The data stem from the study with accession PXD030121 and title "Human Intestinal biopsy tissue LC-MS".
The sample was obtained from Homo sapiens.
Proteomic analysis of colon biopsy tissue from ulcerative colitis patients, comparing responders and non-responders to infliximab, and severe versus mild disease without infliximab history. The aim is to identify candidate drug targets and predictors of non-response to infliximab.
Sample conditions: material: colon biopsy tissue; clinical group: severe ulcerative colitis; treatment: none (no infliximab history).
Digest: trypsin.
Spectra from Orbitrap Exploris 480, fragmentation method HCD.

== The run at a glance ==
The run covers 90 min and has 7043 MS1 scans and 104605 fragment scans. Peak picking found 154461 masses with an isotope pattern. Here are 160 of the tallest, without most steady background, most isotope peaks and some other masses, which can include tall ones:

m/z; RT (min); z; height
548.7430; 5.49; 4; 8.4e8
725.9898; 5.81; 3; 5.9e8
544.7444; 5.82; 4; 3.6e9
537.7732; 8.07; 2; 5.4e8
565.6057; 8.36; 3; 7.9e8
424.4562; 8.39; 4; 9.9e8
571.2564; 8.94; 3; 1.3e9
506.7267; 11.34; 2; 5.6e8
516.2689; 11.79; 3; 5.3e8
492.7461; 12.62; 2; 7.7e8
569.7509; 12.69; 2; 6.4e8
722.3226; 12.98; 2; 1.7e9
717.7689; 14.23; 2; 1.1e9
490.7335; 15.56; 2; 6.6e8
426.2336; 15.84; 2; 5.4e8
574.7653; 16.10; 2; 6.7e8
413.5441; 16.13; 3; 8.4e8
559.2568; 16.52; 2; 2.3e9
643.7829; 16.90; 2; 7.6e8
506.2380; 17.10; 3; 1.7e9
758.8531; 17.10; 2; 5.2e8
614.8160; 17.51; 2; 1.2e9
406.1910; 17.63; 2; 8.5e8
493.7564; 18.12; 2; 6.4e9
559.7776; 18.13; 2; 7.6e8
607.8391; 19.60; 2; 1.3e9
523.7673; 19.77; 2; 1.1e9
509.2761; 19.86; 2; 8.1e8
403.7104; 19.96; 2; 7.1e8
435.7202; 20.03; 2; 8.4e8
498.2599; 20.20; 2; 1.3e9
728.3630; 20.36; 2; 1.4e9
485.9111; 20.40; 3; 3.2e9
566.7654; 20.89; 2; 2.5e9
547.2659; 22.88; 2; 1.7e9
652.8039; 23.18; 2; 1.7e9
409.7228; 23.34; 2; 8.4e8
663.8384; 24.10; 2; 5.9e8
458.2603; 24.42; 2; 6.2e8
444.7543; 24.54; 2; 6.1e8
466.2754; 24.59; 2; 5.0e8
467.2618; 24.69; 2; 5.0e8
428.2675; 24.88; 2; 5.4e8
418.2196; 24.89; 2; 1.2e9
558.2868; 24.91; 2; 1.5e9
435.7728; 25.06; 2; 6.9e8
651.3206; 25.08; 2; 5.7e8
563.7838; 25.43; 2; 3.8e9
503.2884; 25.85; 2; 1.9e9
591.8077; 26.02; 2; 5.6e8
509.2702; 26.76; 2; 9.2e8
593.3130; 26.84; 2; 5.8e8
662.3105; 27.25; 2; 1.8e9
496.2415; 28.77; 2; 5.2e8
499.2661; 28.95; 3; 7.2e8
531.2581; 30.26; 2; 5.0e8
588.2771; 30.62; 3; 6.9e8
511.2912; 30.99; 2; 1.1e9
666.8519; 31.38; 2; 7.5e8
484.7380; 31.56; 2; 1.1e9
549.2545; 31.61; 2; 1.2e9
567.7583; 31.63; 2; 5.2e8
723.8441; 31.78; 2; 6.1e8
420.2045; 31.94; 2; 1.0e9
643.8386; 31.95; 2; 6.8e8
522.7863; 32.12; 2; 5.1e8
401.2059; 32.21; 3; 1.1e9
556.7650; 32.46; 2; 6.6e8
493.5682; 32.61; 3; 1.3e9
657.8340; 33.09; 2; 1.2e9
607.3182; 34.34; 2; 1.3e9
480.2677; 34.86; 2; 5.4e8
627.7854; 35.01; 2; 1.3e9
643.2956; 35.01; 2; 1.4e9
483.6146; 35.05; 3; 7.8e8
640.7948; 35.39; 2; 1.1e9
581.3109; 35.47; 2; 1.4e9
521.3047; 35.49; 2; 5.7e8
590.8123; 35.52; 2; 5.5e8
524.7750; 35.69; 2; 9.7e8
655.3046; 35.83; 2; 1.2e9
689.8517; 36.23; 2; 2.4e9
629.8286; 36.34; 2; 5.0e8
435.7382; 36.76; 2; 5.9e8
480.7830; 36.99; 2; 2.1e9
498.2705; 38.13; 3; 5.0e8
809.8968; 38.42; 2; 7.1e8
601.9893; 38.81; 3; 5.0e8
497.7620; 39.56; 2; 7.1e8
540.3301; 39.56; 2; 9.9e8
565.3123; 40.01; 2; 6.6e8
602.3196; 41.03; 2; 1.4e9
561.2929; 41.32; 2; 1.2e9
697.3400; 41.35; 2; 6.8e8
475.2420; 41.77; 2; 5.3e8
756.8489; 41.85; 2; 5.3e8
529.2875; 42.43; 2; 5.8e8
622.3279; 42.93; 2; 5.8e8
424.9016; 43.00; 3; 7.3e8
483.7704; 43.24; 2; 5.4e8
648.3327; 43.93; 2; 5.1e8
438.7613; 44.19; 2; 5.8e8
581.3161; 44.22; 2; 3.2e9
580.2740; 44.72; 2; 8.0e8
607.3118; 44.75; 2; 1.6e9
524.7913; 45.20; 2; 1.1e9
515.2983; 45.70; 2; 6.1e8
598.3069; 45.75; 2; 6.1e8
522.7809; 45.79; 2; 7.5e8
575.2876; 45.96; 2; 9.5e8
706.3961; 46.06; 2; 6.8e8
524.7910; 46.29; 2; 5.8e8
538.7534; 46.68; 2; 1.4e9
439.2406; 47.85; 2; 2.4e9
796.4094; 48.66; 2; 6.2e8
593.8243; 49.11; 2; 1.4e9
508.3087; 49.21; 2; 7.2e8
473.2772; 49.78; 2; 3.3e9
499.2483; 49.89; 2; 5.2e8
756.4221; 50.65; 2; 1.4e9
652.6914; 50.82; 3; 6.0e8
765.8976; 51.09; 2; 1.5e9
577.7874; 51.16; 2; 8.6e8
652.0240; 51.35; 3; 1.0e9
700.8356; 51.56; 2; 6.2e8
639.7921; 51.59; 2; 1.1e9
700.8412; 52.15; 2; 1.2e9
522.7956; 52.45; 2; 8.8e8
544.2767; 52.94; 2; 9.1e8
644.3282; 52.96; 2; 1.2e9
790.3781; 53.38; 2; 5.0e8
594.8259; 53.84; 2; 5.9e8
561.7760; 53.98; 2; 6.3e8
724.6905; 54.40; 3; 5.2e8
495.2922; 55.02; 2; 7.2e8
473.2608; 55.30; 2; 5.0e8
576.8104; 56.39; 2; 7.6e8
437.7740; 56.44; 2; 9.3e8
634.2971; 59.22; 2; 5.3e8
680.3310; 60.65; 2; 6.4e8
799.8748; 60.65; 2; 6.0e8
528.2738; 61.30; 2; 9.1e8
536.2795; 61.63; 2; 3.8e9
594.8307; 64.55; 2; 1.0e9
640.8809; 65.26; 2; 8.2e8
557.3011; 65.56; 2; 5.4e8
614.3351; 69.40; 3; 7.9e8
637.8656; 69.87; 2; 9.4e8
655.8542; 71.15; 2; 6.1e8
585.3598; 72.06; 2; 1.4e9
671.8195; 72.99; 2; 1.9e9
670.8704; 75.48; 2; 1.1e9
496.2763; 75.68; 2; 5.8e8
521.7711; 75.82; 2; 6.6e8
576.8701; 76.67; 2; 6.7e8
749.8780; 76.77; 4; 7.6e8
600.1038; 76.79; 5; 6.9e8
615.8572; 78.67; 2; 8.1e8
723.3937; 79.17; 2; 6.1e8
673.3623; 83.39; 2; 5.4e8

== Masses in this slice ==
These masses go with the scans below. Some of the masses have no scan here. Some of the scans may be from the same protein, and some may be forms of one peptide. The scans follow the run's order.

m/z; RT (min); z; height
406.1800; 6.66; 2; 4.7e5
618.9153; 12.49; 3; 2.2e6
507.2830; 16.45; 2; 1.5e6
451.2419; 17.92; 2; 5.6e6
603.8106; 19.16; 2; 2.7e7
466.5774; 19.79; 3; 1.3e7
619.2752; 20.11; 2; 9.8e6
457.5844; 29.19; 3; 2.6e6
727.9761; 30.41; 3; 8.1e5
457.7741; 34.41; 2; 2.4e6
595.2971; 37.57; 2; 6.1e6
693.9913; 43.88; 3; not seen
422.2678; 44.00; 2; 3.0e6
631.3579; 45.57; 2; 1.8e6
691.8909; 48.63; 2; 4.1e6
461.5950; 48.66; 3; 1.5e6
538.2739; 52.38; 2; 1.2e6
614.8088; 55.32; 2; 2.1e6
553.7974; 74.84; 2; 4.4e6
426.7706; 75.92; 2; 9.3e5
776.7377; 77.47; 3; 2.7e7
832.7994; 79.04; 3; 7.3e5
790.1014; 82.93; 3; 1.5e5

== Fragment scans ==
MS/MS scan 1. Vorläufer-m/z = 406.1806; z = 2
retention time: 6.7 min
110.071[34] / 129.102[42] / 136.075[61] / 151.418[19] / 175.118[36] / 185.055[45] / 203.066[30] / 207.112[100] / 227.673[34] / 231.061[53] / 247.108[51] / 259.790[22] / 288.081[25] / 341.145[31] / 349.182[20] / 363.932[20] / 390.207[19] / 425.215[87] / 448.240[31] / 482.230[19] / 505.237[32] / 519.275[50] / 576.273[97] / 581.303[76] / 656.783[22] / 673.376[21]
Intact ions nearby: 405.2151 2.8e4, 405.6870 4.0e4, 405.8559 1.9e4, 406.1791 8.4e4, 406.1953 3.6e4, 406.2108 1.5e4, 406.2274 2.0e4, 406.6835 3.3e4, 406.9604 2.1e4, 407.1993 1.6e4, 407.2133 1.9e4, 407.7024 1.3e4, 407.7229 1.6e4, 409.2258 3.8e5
Rank 1: DDGVYSR
Estimated probability: 85%
Explained peaks:
imm Y 136.075
y1 175.118
a2 203.066
b2 231.061
b3 288.081
y3 425.215
y5 581.303

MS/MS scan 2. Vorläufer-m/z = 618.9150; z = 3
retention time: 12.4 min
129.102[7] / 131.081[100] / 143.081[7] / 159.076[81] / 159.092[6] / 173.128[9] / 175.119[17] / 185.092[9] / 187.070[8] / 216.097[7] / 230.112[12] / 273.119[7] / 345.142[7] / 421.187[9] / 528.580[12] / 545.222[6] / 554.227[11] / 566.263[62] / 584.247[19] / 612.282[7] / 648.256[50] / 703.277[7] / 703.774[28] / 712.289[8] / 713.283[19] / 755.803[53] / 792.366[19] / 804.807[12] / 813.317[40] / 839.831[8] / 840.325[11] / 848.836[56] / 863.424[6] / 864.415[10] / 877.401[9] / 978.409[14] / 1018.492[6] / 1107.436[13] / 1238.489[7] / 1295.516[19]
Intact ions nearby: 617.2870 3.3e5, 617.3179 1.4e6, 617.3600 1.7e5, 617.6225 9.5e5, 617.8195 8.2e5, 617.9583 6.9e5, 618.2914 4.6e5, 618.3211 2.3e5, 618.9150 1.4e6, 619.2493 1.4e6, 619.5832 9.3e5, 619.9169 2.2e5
Rank 1: SAADSQGMEQHEYMDR
Estimated probability: 99%
Explained peaks:
a2 131.081
int AA 143.081
b2 159.076
y1 175.119
int AD 187.070
int SQ 216.097
b3 230.112
y2-NH3 273.119
b4 345.142
y3 421.187
y8-H2O++ 545.222
y8++ 554.227
y4 584.247
y10++ 648.256
y11-H2O++ 703.277
y11-NH3++ 703.774
y11++ 712.289
y5 713.283
y12++ 755.803
y13-NH3++ 804.807
y13++ 813.317
y14-H2O++ 839.831
y14-NH3++ 840.325
y14++ 848.836
y7 978.409
y8 1107.436
y9 1238.489
y10 1295.516

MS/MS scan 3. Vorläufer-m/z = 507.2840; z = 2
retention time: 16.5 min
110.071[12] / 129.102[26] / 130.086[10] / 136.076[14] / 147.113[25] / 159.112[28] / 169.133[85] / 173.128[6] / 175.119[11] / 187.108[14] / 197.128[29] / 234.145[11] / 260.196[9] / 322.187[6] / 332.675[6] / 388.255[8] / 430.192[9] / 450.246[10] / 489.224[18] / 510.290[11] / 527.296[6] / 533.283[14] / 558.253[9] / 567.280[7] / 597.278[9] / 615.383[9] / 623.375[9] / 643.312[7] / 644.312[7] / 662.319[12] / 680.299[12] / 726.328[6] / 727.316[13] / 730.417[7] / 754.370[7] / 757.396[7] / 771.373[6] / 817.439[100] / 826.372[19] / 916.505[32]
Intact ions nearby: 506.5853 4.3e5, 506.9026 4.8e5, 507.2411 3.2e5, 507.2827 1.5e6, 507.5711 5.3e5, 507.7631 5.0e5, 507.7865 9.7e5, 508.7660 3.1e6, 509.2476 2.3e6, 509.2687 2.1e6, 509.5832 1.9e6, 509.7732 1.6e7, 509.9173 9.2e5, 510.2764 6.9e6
Rank 1: PVSDQVQIK
Estimated probability: 99%
Explained peaks:
y1-H2O 129.102
y1-NH3 130.086
y1 147.113
int VS-CO 159.112
a2 169.133
int VS 187.108
b2 197.128
y2 260.196
y3 388.255
int VSDQ 430.192
y8-NH3++ 450.246
y5 615.383
y6 730.417
b7 754.370
y7 817.439
y8 916.505

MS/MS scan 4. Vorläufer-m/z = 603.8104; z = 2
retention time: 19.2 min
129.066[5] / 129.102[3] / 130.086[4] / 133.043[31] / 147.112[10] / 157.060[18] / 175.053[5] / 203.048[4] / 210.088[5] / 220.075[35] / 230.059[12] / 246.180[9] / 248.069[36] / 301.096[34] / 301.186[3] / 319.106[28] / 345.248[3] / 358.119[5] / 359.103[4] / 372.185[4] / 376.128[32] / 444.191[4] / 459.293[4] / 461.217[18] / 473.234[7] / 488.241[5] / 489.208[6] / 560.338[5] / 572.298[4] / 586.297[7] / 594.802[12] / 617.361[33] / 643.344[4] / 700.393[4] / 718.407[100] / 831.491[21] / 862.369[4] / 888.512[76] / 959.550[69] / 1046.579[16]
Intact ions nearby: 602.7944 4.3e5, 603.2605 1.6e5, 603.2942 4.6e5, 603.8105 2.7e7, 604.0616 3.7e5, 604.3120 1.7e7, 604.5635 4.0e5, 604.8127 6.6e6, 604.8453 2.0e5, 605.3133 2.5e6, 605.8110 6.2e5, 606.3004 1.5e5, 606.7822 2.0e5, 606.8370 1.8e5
Rank 1: C(cam)SAGITGTNVVK
Estimated probability: 99%
Explained peaks:
int AG 129.066
y1-H2O 129.102
y1-NH3 130.086
a1 133.043
y1 147.112
a2 220.075
b2-H2O 230.059
y2 246.180
b2 248.069
b3-H2O 301.096
b3 319.106
y3 345.248
b4-H2O 358.119
int GTNV 372.185
b4 376.128
y4 459.293
a5 461.217
b5 489.208
y5 560.338
precursor-H2O++ 594.802
y6 617.361
y7-H2O 700.393
y7 718.407
y8 831.491
b9 862.369
y9 888.512
y10 959.550
y11 1046.579

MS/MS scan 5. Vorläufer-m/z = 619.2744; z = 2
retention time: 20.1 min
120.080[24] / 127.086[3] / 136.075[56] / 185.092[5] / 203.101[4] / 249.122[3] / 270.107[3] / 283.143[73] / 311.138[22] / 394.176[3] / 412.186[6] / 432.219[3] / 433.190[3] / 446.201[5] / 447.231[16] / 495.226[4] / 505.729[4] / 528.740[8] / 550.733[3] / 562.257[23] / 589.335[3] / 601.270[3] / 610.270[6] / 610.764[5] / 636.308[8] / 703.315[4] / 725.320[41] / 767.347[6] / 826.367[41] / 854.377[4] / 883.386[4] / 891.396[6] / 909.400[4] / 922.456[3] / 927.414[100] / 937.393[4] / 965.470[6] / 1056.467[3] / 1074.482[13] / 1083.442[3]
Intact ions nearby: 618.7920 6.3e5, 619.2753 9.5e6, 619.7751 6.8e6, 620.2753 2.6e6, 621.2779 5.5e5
Rank 1: YFTTYDTNGR
Estimated probability: 99%
Explained peaks:
imm F 120.080
imm Y 136.075
int TT-H2O 185.092
int TT 203.101
int FT 249.122
a2 283.143
b2 311.138
b3-H2O 394.176
b3 412.186
y4 447.231
b4-H2O 495.226
y9-H2O++ 528.740
y5 562.257
precursor-H2O++ 610.270
precursor-NH3++ 610.764
y6 725.320
y7 826.367
y8-H2O 909.400
y8 927.414
y9-H2O 1056.467
y9 1074.482

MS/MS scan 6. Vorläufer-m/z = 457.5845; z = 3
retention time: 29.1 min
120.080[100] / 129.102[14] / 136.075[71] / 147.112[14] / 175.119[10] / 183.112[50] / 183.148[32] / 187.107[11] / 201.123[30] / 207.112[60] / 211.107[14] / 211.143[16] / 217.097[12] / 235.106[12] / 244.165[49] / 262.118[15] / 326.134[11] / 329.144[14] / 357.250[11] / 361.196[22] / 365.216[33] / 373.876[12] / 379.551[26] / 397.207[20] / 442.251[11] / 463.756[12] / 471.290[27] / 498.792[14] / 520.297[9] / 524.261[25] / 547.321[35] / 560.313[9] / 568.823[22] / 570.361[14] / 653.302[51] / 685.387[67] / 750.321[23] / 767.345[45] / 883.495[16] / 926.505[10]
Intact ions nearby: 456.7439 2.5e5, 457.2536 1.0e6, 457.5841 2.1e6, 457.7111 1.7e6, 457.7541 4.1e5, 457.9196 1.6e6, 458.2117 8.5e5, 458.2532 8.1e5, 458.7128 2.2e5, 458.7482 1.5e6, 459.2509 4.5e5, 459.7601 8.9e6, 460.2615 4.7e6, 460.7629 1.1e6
Rank 1: AYPLADAHLTK(carb)K
Estimated probability: 35%
Explained peaks:
y1-H2O 129.102
imm Y 136.075
y1 147.112
a2 207.112
b2-H2O 217.097
b2 235.106
y10+++ 379.551
int PLAD 397.207
y8++ 463.756
y9++ 520.297
y10-NH3++ 560.313
y10++ 568.823
y8 926.505

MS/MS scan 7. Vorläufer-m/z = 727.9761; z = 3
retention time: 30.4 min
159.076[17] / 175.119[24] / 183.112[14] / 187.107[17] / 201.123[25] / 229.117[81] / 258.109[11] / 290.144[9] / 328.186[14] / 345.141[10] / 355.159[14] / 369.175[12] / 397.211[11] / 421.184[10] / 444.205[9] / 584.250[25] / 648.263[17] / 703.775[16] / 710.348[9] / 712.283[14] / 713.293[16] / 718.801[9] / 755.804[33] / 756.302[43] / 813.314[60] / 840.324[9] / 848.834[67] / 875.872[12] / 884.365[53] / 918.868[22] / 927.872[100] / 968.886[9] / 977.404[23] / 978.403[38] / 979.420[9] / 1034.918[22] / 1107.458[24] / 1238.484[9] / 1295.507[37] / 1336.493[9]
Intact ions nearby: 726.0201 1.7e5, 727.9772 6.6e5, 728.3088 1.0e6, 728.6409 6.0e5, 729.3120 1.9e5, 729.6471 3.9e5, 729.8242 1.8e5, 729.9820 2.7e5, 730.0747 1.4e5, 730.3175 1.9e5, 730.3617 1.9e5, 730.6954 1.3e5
Relative to scan 2, this peptide measures about 327.18 Da heavier. Shared peaks include scan 2's y8, y9, y10, y10++, y11++, y12++, y13++ and y14++.
Rank 1: IDVSAADSQGMEQHEYMDR
Estimated probability: 99%
Explained peaks:
int SA 159.076
y1 175.119
int VS 187.107
a2 201.123
b2 229.117
int EQ 258.109
y2 290.144
b3 328.186
int SAAD 345.141
b4-H2O 397.211
y3 421.184
y4 584.250
y10++ 648.263
y11-NH3++ 703.775
y11++ 712.283
y5 713.293
y12++ 755.804
y12++ iso1 756.302
y13++ 813.314
y14-NH3++ 840.324
y14++ 848.834
y15++ 884.365
y16-H2O++ 918.868
y16++ 927.872
y17-NH3++ 968.886
y17++ 977.404
y7 978.403
y18++ 1034.918
y8 1107.458
y9 1238.484
y10 1295.507

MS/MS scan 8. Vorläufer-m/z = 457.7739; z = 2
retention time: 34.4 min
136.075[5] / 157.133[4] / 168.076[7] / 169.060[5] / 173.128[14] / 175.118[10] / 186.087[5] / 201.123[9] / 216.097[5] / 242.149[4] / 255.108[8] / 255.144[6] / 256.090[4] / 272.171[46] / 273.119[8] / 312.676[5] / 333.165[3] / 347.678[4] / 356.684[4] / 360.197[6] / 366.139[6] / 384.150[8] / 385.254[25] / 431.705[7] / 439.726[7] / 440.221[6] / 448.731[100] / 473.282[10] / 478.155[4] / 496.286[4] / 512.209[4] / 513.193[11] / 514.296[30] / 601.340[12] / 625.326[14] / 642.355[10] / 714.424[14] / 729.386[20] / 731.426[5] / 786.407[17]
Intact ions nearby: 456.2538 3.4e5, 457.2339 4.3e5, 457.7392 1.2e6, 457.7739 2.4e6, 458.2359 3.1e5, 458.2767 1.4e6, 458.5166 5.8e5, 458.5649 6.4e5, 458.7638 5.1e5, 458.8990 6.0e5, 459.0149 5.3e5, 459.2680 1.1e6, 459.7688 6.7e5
Rank 1: SLLQIGQR
Estimated probability: 75%
Other candidates: SLLKNSPR (20%)
The evidence is split between these peptides.
Explained peaks for the first candidate:
a2 173.128
y1 175.118
b2 201.123
y3 360.197
y4 473.282
y5 601.340
y6 714.424

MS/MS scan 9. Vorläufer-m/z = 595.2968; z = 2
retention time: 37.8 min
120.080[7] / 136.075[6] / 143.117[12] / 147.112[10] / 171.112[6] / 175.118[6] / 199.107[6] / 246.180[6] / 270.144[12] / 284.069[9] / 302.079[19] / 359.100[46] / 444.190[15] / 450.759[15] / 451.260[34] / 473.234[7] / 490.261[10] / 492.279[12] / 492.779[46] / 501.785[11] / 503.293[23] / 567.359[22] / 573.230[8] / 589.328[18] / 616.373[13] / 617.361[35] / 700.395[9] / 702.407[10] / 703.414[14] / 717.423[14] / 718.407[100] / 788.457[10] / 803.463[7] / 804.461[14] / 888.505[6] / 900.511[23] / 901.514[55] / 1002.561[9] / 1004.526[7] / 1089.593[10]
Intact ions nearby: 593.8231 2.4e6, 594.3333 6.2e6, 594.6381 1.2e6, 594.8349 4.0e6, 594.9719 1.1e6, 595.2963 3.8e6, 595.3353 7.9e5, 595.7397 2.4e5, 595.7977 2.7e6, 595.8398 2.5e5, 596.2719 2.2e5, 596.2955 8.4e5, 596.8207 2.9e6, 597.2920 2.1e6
Against scan 4, this peptide measures about 17.03 Da lighter. The peaks in common include scan 4's y1, y2, y6, y7 and y9. Moved by the same mass: that scan's b3 to 302.079, b4 to 359.100.
Rank 1: C(pyrocam)SAGITGTNVVK
Estimated probability: 70%
Explained peaks:
y1 147.112
y2 246.180
b3-H2O 284.069
b3 302.079
b4 359.100
b6 573.230
y6 617.361
y7-H2O 700.395
y7 718.407
y9 888.505

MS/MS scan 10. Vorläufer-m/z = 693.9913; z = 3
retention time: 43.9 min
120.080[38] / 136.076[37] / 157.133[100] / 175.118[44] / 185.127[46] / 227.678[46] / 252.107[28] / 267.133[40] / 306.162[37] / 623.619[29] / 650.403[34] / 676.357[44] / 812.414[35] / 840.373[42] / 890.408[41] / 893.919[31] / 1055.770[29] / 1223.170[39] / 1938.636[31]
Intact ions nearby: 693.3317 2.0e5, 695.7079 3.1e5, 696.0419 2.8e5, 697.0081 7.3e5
Rank 1: no confident match

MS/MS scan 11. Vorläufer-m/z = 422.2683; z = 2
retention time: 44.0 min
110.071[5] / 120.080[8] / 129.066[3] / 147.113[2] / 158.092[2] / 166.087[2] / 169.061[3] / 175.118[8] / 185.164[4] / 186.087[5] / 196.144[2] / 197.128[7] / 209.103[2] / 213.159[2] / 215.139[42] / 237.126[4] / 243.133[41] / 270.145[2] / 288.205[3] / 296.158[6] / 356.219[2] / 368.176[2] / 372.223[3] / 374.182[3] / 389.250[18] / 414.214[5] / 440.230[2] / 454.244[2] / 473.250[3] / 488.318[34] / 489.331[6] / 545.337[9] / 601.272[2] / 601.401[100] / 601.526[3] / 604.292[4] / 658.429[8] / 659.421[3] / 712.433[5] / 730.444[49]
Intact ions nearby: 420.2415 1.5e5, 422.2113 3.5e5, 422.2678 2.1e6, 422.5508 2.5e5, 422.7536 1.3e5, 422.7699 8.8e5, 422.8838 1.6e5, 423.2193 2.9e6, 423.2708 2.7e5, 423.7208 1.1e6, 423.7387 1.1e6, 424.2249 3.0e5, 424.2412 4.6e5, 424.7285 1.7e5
Rank 1: IEIVTLR
Estimated probability: 99%
Explained peaks:
y1-NH3 158.092
y1 175.118
int IV-CO 185.164
int IV 213.159
a2 215.139
b2 243.133
y2 288.205
b3 356.219
y3-NH3 372.223
y3 389.250
y4 488.318
y5 601.401
y6-H2O 712.433
y6 730.444

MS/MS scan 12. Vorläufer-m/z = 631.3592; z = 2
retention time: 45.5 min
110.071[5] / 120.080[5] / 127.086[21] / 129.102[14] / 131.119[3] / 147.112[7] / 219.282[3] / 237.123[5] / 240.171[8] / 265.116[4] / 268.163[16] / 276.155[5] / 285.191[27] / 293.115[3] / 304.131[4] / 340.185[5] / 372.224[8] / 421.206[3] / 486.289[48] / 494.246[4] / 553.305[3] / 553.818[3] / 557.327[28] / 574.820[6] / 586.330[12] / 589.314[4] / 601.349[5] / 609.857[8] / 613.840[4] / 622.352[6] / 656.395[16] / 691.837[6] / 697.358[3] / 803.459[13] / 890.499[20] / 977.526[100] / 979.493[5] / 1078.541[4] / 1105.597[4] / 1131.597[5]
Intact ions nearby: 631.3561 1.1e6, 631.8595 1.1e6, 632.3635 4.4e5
Rank 1: unidentified

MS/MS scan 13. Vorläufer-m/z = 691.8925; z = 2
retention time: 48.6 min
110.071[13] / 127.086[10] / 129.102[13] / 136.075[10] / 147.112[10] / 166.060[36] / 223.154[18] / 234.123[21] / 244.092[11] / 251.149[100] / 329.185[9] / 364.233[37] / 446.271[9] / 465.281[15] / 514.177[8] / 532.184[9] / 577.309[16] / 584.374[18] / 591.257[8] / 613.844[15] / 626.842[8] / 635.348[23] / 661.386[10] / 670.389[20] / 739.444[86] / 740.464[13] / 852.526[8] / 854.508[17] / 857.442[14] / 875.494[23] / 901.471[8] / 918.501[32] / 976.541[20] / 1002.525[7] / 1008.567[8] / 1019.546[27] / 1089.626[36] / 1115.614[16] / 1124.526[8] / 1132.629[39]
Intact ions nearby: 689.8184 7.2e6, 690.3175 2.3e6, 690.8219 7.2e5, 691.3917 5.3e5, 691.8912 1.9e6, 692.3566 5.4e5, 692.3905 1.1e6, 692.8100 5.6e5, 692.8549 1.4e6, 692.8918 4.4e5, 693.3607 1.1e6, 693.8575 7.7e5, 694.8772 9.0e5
Rank 1: IHLTPDFIAGK(carb)K
Estimated probability: 85%
Explained peaks:
imm H 110.071
y1-H2O 129.102
y1 147.112
a2 223.154
b2 251.149
b3 364.233
y4 446.271
b4 465.281
y11-NH3++ 626.842
y11++ 635.348
y8-NH3 901.471
y8 918.501
y9-NH3 1002.525
y9 1019.546
y10-NH3 1115.614
y10 1132.629

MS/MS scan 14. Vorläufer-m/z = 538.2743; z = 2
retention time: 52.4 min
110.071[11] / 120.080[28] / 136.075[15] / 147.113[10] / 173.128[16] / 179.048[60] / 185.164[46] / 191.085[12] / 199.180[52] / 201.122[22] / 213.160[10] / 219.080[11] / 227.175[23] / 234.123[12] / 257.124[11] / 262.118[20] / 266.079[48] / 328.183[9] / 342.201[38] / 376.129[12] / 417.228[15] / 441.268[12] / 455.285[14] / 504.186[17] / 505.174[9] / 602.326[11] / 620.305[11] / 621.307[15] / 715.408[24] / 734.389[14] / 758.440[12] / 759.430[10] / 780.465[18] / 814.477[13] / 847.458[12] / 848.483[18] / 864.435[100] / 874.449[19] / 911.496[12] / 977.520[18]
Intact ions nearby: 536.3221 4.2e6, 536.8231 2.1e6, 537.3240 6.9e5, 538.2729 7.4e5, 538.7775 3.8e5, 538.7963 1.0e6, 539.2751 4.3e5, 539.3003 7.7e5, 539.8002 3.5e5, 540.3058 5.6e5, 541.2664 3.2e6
Rank 1: LLDLVQQSC(cam)
Estimated probability: 99%
Explained peaks:
y1 179.048
a2 199.180
b2 227.175
y2 266.079
int DLV 328.183
b3 342.201
y3-H2O 376.129
int LDLV 441.268
b4 455.285
y4-H2O 504.186
y4-NH3 505.174

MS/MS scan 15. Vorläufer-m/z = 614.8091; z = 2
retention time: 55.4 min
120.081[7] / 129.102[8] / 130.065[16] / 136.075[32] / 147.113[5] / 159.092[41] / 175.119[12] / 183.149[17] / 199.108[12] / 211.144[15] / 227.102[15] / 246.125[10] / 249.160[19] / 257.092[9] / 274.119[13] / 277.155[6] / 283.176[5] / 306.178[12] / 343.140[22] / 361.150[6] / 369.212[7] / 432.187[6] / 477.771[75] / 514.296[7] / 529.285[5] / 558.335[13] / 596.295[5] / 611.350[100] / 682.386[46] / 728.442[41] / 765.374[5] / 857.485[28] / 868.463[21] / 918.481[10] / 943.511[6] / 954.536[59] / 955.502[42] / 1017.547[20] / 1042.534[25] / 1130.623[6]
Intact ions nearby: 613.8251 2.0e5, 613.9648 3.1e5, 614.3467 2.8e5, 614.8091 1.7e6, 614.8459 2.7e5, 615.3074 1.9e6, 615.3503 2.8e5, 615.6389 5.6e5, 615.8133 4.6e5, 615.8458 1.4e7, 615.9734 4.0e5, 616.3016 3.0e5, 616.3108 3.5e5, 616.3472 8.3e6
Rank 1: WSSWAPPLER
Estimated probability: 99%
Explained peaks:
imm W 159.092
y1 175.119
int PL-CO 183.149
int PL 211.144
a2 246.125
b2 274.119
y5++ 306.178
b3-H2O 343.140
b3 361.150
int SSWA 432.187
y4 514.296
y5 611.350
y6 682.386
y7 868.463
y8 955.502
y9 1042.534

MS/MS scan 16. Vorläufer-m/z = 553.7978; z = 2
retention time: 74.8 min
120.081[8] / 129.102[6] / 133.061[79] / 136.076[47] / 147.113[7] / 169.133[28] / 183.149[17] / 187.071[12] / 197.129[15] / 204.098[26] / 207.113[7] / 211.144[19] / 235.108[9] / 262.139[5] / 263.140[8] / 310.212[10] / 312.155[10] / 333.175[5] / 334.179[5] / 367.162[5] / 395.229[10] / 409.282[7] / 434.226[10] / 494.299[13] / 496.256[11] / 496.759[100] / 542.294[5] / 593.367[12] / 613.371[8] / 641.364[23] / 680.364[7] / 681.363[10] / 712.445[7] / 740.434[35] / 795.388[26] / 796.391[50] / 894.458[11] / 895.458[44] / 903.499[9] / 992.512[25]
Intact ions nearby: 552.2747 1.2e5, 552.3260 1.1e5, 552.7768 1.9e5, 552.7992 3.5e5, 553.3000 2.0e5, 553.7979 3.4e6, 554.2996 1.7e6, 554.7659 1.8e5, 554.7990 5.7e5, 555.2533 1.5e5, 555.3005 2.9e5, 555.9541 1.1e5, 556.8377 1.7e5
Rank 1: FPSPLVVYAN
Estimated probability: 99%
Explained peaks:
imm F 120.081
y1 133.061
imm Y 136.076
y2-NH3 187.071
y2 204.098
int PLV 310.212
int VYA 334.179
y3 367.162
int PSPL 395.229
int PLVV 409.282
int PSPLV 494.299
b5 542.294
int PSPLVV 593.367
a6 613.371
b6 641.364
b7 740.434
b8 903.499

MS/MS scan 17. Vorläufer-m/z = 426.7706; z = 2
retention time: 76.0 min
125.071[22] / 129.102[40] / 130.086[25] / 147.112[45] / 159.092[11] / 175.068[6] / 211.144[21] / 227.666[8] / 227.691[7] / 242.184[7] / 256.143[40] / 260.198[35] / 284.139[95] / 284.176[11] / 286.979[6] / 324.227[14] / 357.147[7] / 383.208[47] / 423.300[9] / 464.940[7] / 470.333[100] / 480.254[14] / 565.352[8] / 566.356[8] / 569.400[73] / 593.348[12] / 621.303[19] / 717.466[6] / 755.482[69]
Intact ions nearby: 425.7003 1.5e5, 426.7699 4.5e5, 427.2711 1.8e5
Rank 1: PWVPILK
Estimated probability: 99%
Explained peaks:
y1-H2O 129.102
y1-NH3 130.086
y1 147.112
imm W 159.092
int PI 211.144
y2-H2O 242.184
a2 256.143
y2 260.198
b2 284.139
int PIL 324.227
b3 383.208
y4 470.333
b4 480.254
a5 565.352
y5 569.400
b5 593.348
y6 755.482

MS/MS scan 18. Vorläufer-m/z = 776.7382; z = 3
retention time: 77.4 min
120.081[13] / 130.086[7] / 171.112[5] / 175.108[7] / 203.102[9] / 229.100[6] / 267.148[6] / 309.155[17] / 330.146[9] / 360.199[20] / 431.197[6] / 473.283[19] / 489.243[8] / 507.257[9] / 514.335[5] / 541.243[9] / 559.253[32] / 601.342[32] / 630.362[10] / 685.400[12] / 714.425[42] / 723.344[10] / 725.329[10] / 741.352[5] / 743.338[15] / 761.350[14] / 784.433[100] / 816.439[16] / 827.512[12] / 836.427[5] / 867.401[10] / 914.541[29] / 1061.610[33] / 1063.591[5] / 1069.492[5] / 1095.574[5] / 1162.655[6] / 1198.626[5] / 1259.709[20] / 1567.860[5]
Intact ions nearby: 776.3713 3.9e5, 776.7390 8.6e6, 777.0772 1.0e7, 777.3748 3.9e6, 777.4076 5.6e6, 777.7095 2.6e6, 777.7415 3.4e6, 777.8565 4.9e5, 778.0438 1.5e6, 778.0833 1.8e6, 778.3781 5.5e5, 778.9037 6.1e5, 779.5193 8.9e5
Rank 1: TTPMTTQPPNPTFSLLQIGQR
Estimated probability: 99%
Explained peaks:
imm F 120.081
int IG 171.112
a2 175.108
b2 203.102
int PM 229.100
int PPN 309.155
int TPM 330.146
y3 360.199
b4 431.197
y4 473.283
int PPNPT 507.257
int PMTTQ 559.253
y5 601.342
y11++ 630.362
y6 714.425
b7-H2O 743.338
b7 761.350
y14++ 784.433
y7 827.512
y8 914.541
y9 1061.610
b10 1069.492
y10 1162.655
y11 1259.709
y14 1567.860

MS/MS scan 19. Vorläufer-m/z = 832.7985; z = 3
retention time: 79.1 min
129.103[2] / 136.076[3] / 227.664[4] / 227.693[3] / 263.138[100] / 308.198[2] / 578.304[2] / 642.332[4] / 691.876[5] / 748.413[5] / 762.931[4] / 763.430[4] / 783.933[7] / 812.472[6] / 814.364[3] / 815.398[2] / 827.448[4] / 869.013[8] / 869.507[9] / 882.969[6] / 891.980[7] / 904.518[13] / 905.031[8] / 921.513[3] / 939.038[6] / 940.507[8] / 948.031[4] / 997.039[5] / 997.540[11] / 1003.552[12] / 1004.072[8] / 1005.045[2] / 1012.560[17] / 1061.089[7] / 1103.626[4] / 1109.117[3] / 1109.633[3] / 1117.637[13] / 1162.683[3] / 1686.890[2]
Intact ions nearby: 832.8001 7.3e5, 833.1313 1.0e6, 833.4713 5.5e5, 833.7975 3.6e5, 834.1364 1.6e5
Rank 1: KLPPLPSLTSQPHQVLASEPIPF
Estimated probability: 90%
Explained peaks:
y2 263.138
int LPP 308.198
b14++ 762.931
b14++ iso1 763.430
b15++ 812.472
b16++ 869.013
b17++ 904.518
b18-H2O++ 939.038
b18++ 948.031
b19-H2O++ 1003.552
b19++ 1012.560
b20++ 1061.089
b21-NH3++ 1109.117
b21++ 1117.637
b11 1162.683

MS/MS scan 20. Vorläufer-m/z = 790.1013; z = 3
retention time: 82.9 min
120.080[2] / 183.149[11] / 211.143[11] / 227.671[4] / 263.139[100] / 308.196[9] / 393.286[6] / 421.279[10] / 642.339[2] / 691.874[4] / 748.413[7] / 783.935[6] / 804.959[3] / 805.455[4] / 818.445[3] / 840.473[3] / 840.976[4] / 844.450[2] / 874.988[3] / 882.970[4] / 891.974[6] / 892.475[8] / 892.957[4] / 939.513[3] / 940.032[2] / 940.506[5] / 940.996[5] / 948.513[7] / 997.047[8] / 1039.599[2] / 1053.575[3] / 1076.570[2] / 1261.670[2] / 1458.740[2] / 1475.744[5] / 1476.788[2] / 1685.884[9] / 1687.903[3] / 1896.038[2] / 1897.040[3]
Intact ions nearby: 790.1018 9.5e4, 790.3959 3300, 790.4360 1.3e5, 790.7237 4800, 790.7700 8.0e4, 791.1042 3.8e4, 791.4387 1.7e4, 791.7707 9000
Compared with scan 19, this peptide measures about 128.09 Da lighter. Recurring here: that scan's y2. Shifted by that mass, divided by the ion's charge: scan 19's b15++ to 748.413 (b14++ here), b16++ to 804.959 (b15++ here), b17++ to 840.473 (b16++ here), b19++ to 948.513 (b18++ here), b20++ to 997.047 (b19++ here).
Rank 1: LPPLPSLTSQPHQVLASEPIPF
Estimated probability: 90%
Explained peaks:
imm F 120.080
a2 183.149
b2 211.143
y2 263.139
b3 308.196
a4 393.286
b4 421.279
b14++ 748.413
b15++ 804.959
b15++ iso1 805.455
b16++ 840.473
b16++ iso1 840.976
b17-H2O++ 874.988
b18-H2O++ 939.513
b18++ 948.513
b19++ 997.047
b20++ 1053.575
b18 1896.038
b18 iso1 1897.040

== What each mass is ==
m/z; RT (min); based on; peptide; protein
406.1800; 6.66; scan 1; DDGVYSR; CLCA1
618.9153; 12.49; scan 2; SAADSQGMEQHEYMDR; LAMTOR1
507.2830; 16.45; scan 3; PVSDQVQIK; CCDC47
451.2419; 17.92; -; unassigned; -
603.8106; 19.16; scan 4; C(cam)SAGITGTNVVK; CLCA1
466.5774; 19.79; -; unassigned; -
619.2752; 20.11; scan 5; YFTTYDTNGR; CLCA1
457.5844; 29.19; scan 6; AYPLADAHLTK(carb)K (only a guess); SNU13, if the peptide is right
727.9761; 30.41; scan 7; IDVSAADSQGMEQHEYMDR; LAMTOR1
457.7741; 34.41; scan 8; SLLQIGQR (uncertain); CLCA1, if the peptide is right
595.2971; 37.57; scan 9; C(pyrocam)SAGITGTNVVK (uncertain); CLCA1, if the peptide is right
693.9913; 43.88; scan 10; unassigned; -
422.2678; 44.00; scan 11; IEIVTLR; RABEP2
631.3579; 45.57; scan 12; unassigned; -
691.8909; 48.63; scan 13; IHLTPDFIAGK(carb)K; CLCA1
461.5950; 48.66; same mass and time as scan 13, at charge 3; IHLTPDFIAGK(carb)K; CLCA1
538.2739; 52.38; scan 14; LLDLVQQSC(cam); SNU13
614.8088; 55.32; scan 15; WSSWAPPLER; SLC17A5
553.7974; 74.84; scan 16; FPSPLVVYAN; CLCA1
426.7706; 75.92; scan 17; PWVPILK; SLC17A5
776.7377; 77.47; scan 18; TTPMTTQPPNPTFSLLQIGQR; CLCA1
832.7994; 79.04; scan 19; KLPPLPSLTSQPHQVLASEPIPF; LAMTOR1
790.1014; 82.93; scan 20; LPPLPSLTSQPHQVLASEPIPF; LAMTOR1

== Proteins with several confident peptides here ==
- Scans 1, 4, 5, 13, 16 and 18: 6 peptides of Calcium-activated chloride channel regulator 1 (CLCA1, A8K7I4). These scans cover residues 132-143, 187-198, 285-305, 604-613 and 654-670 of its 914 residues. Scans 8 and 9 may belong here too.
- Scans 2, 7, 19 and 20: 4 peptides of Ragulator complex protein LAMTOR1 (LAMTOR1, Q6IAA8). These scans cover residues 66-84 and 104-126 of its 161 residues.
- Scans 15 and 17: 2 peptides of Sialin (SLC17A5, Q9NRA2). These scans cover residues 186-195 and 281-287 of its 495 residues.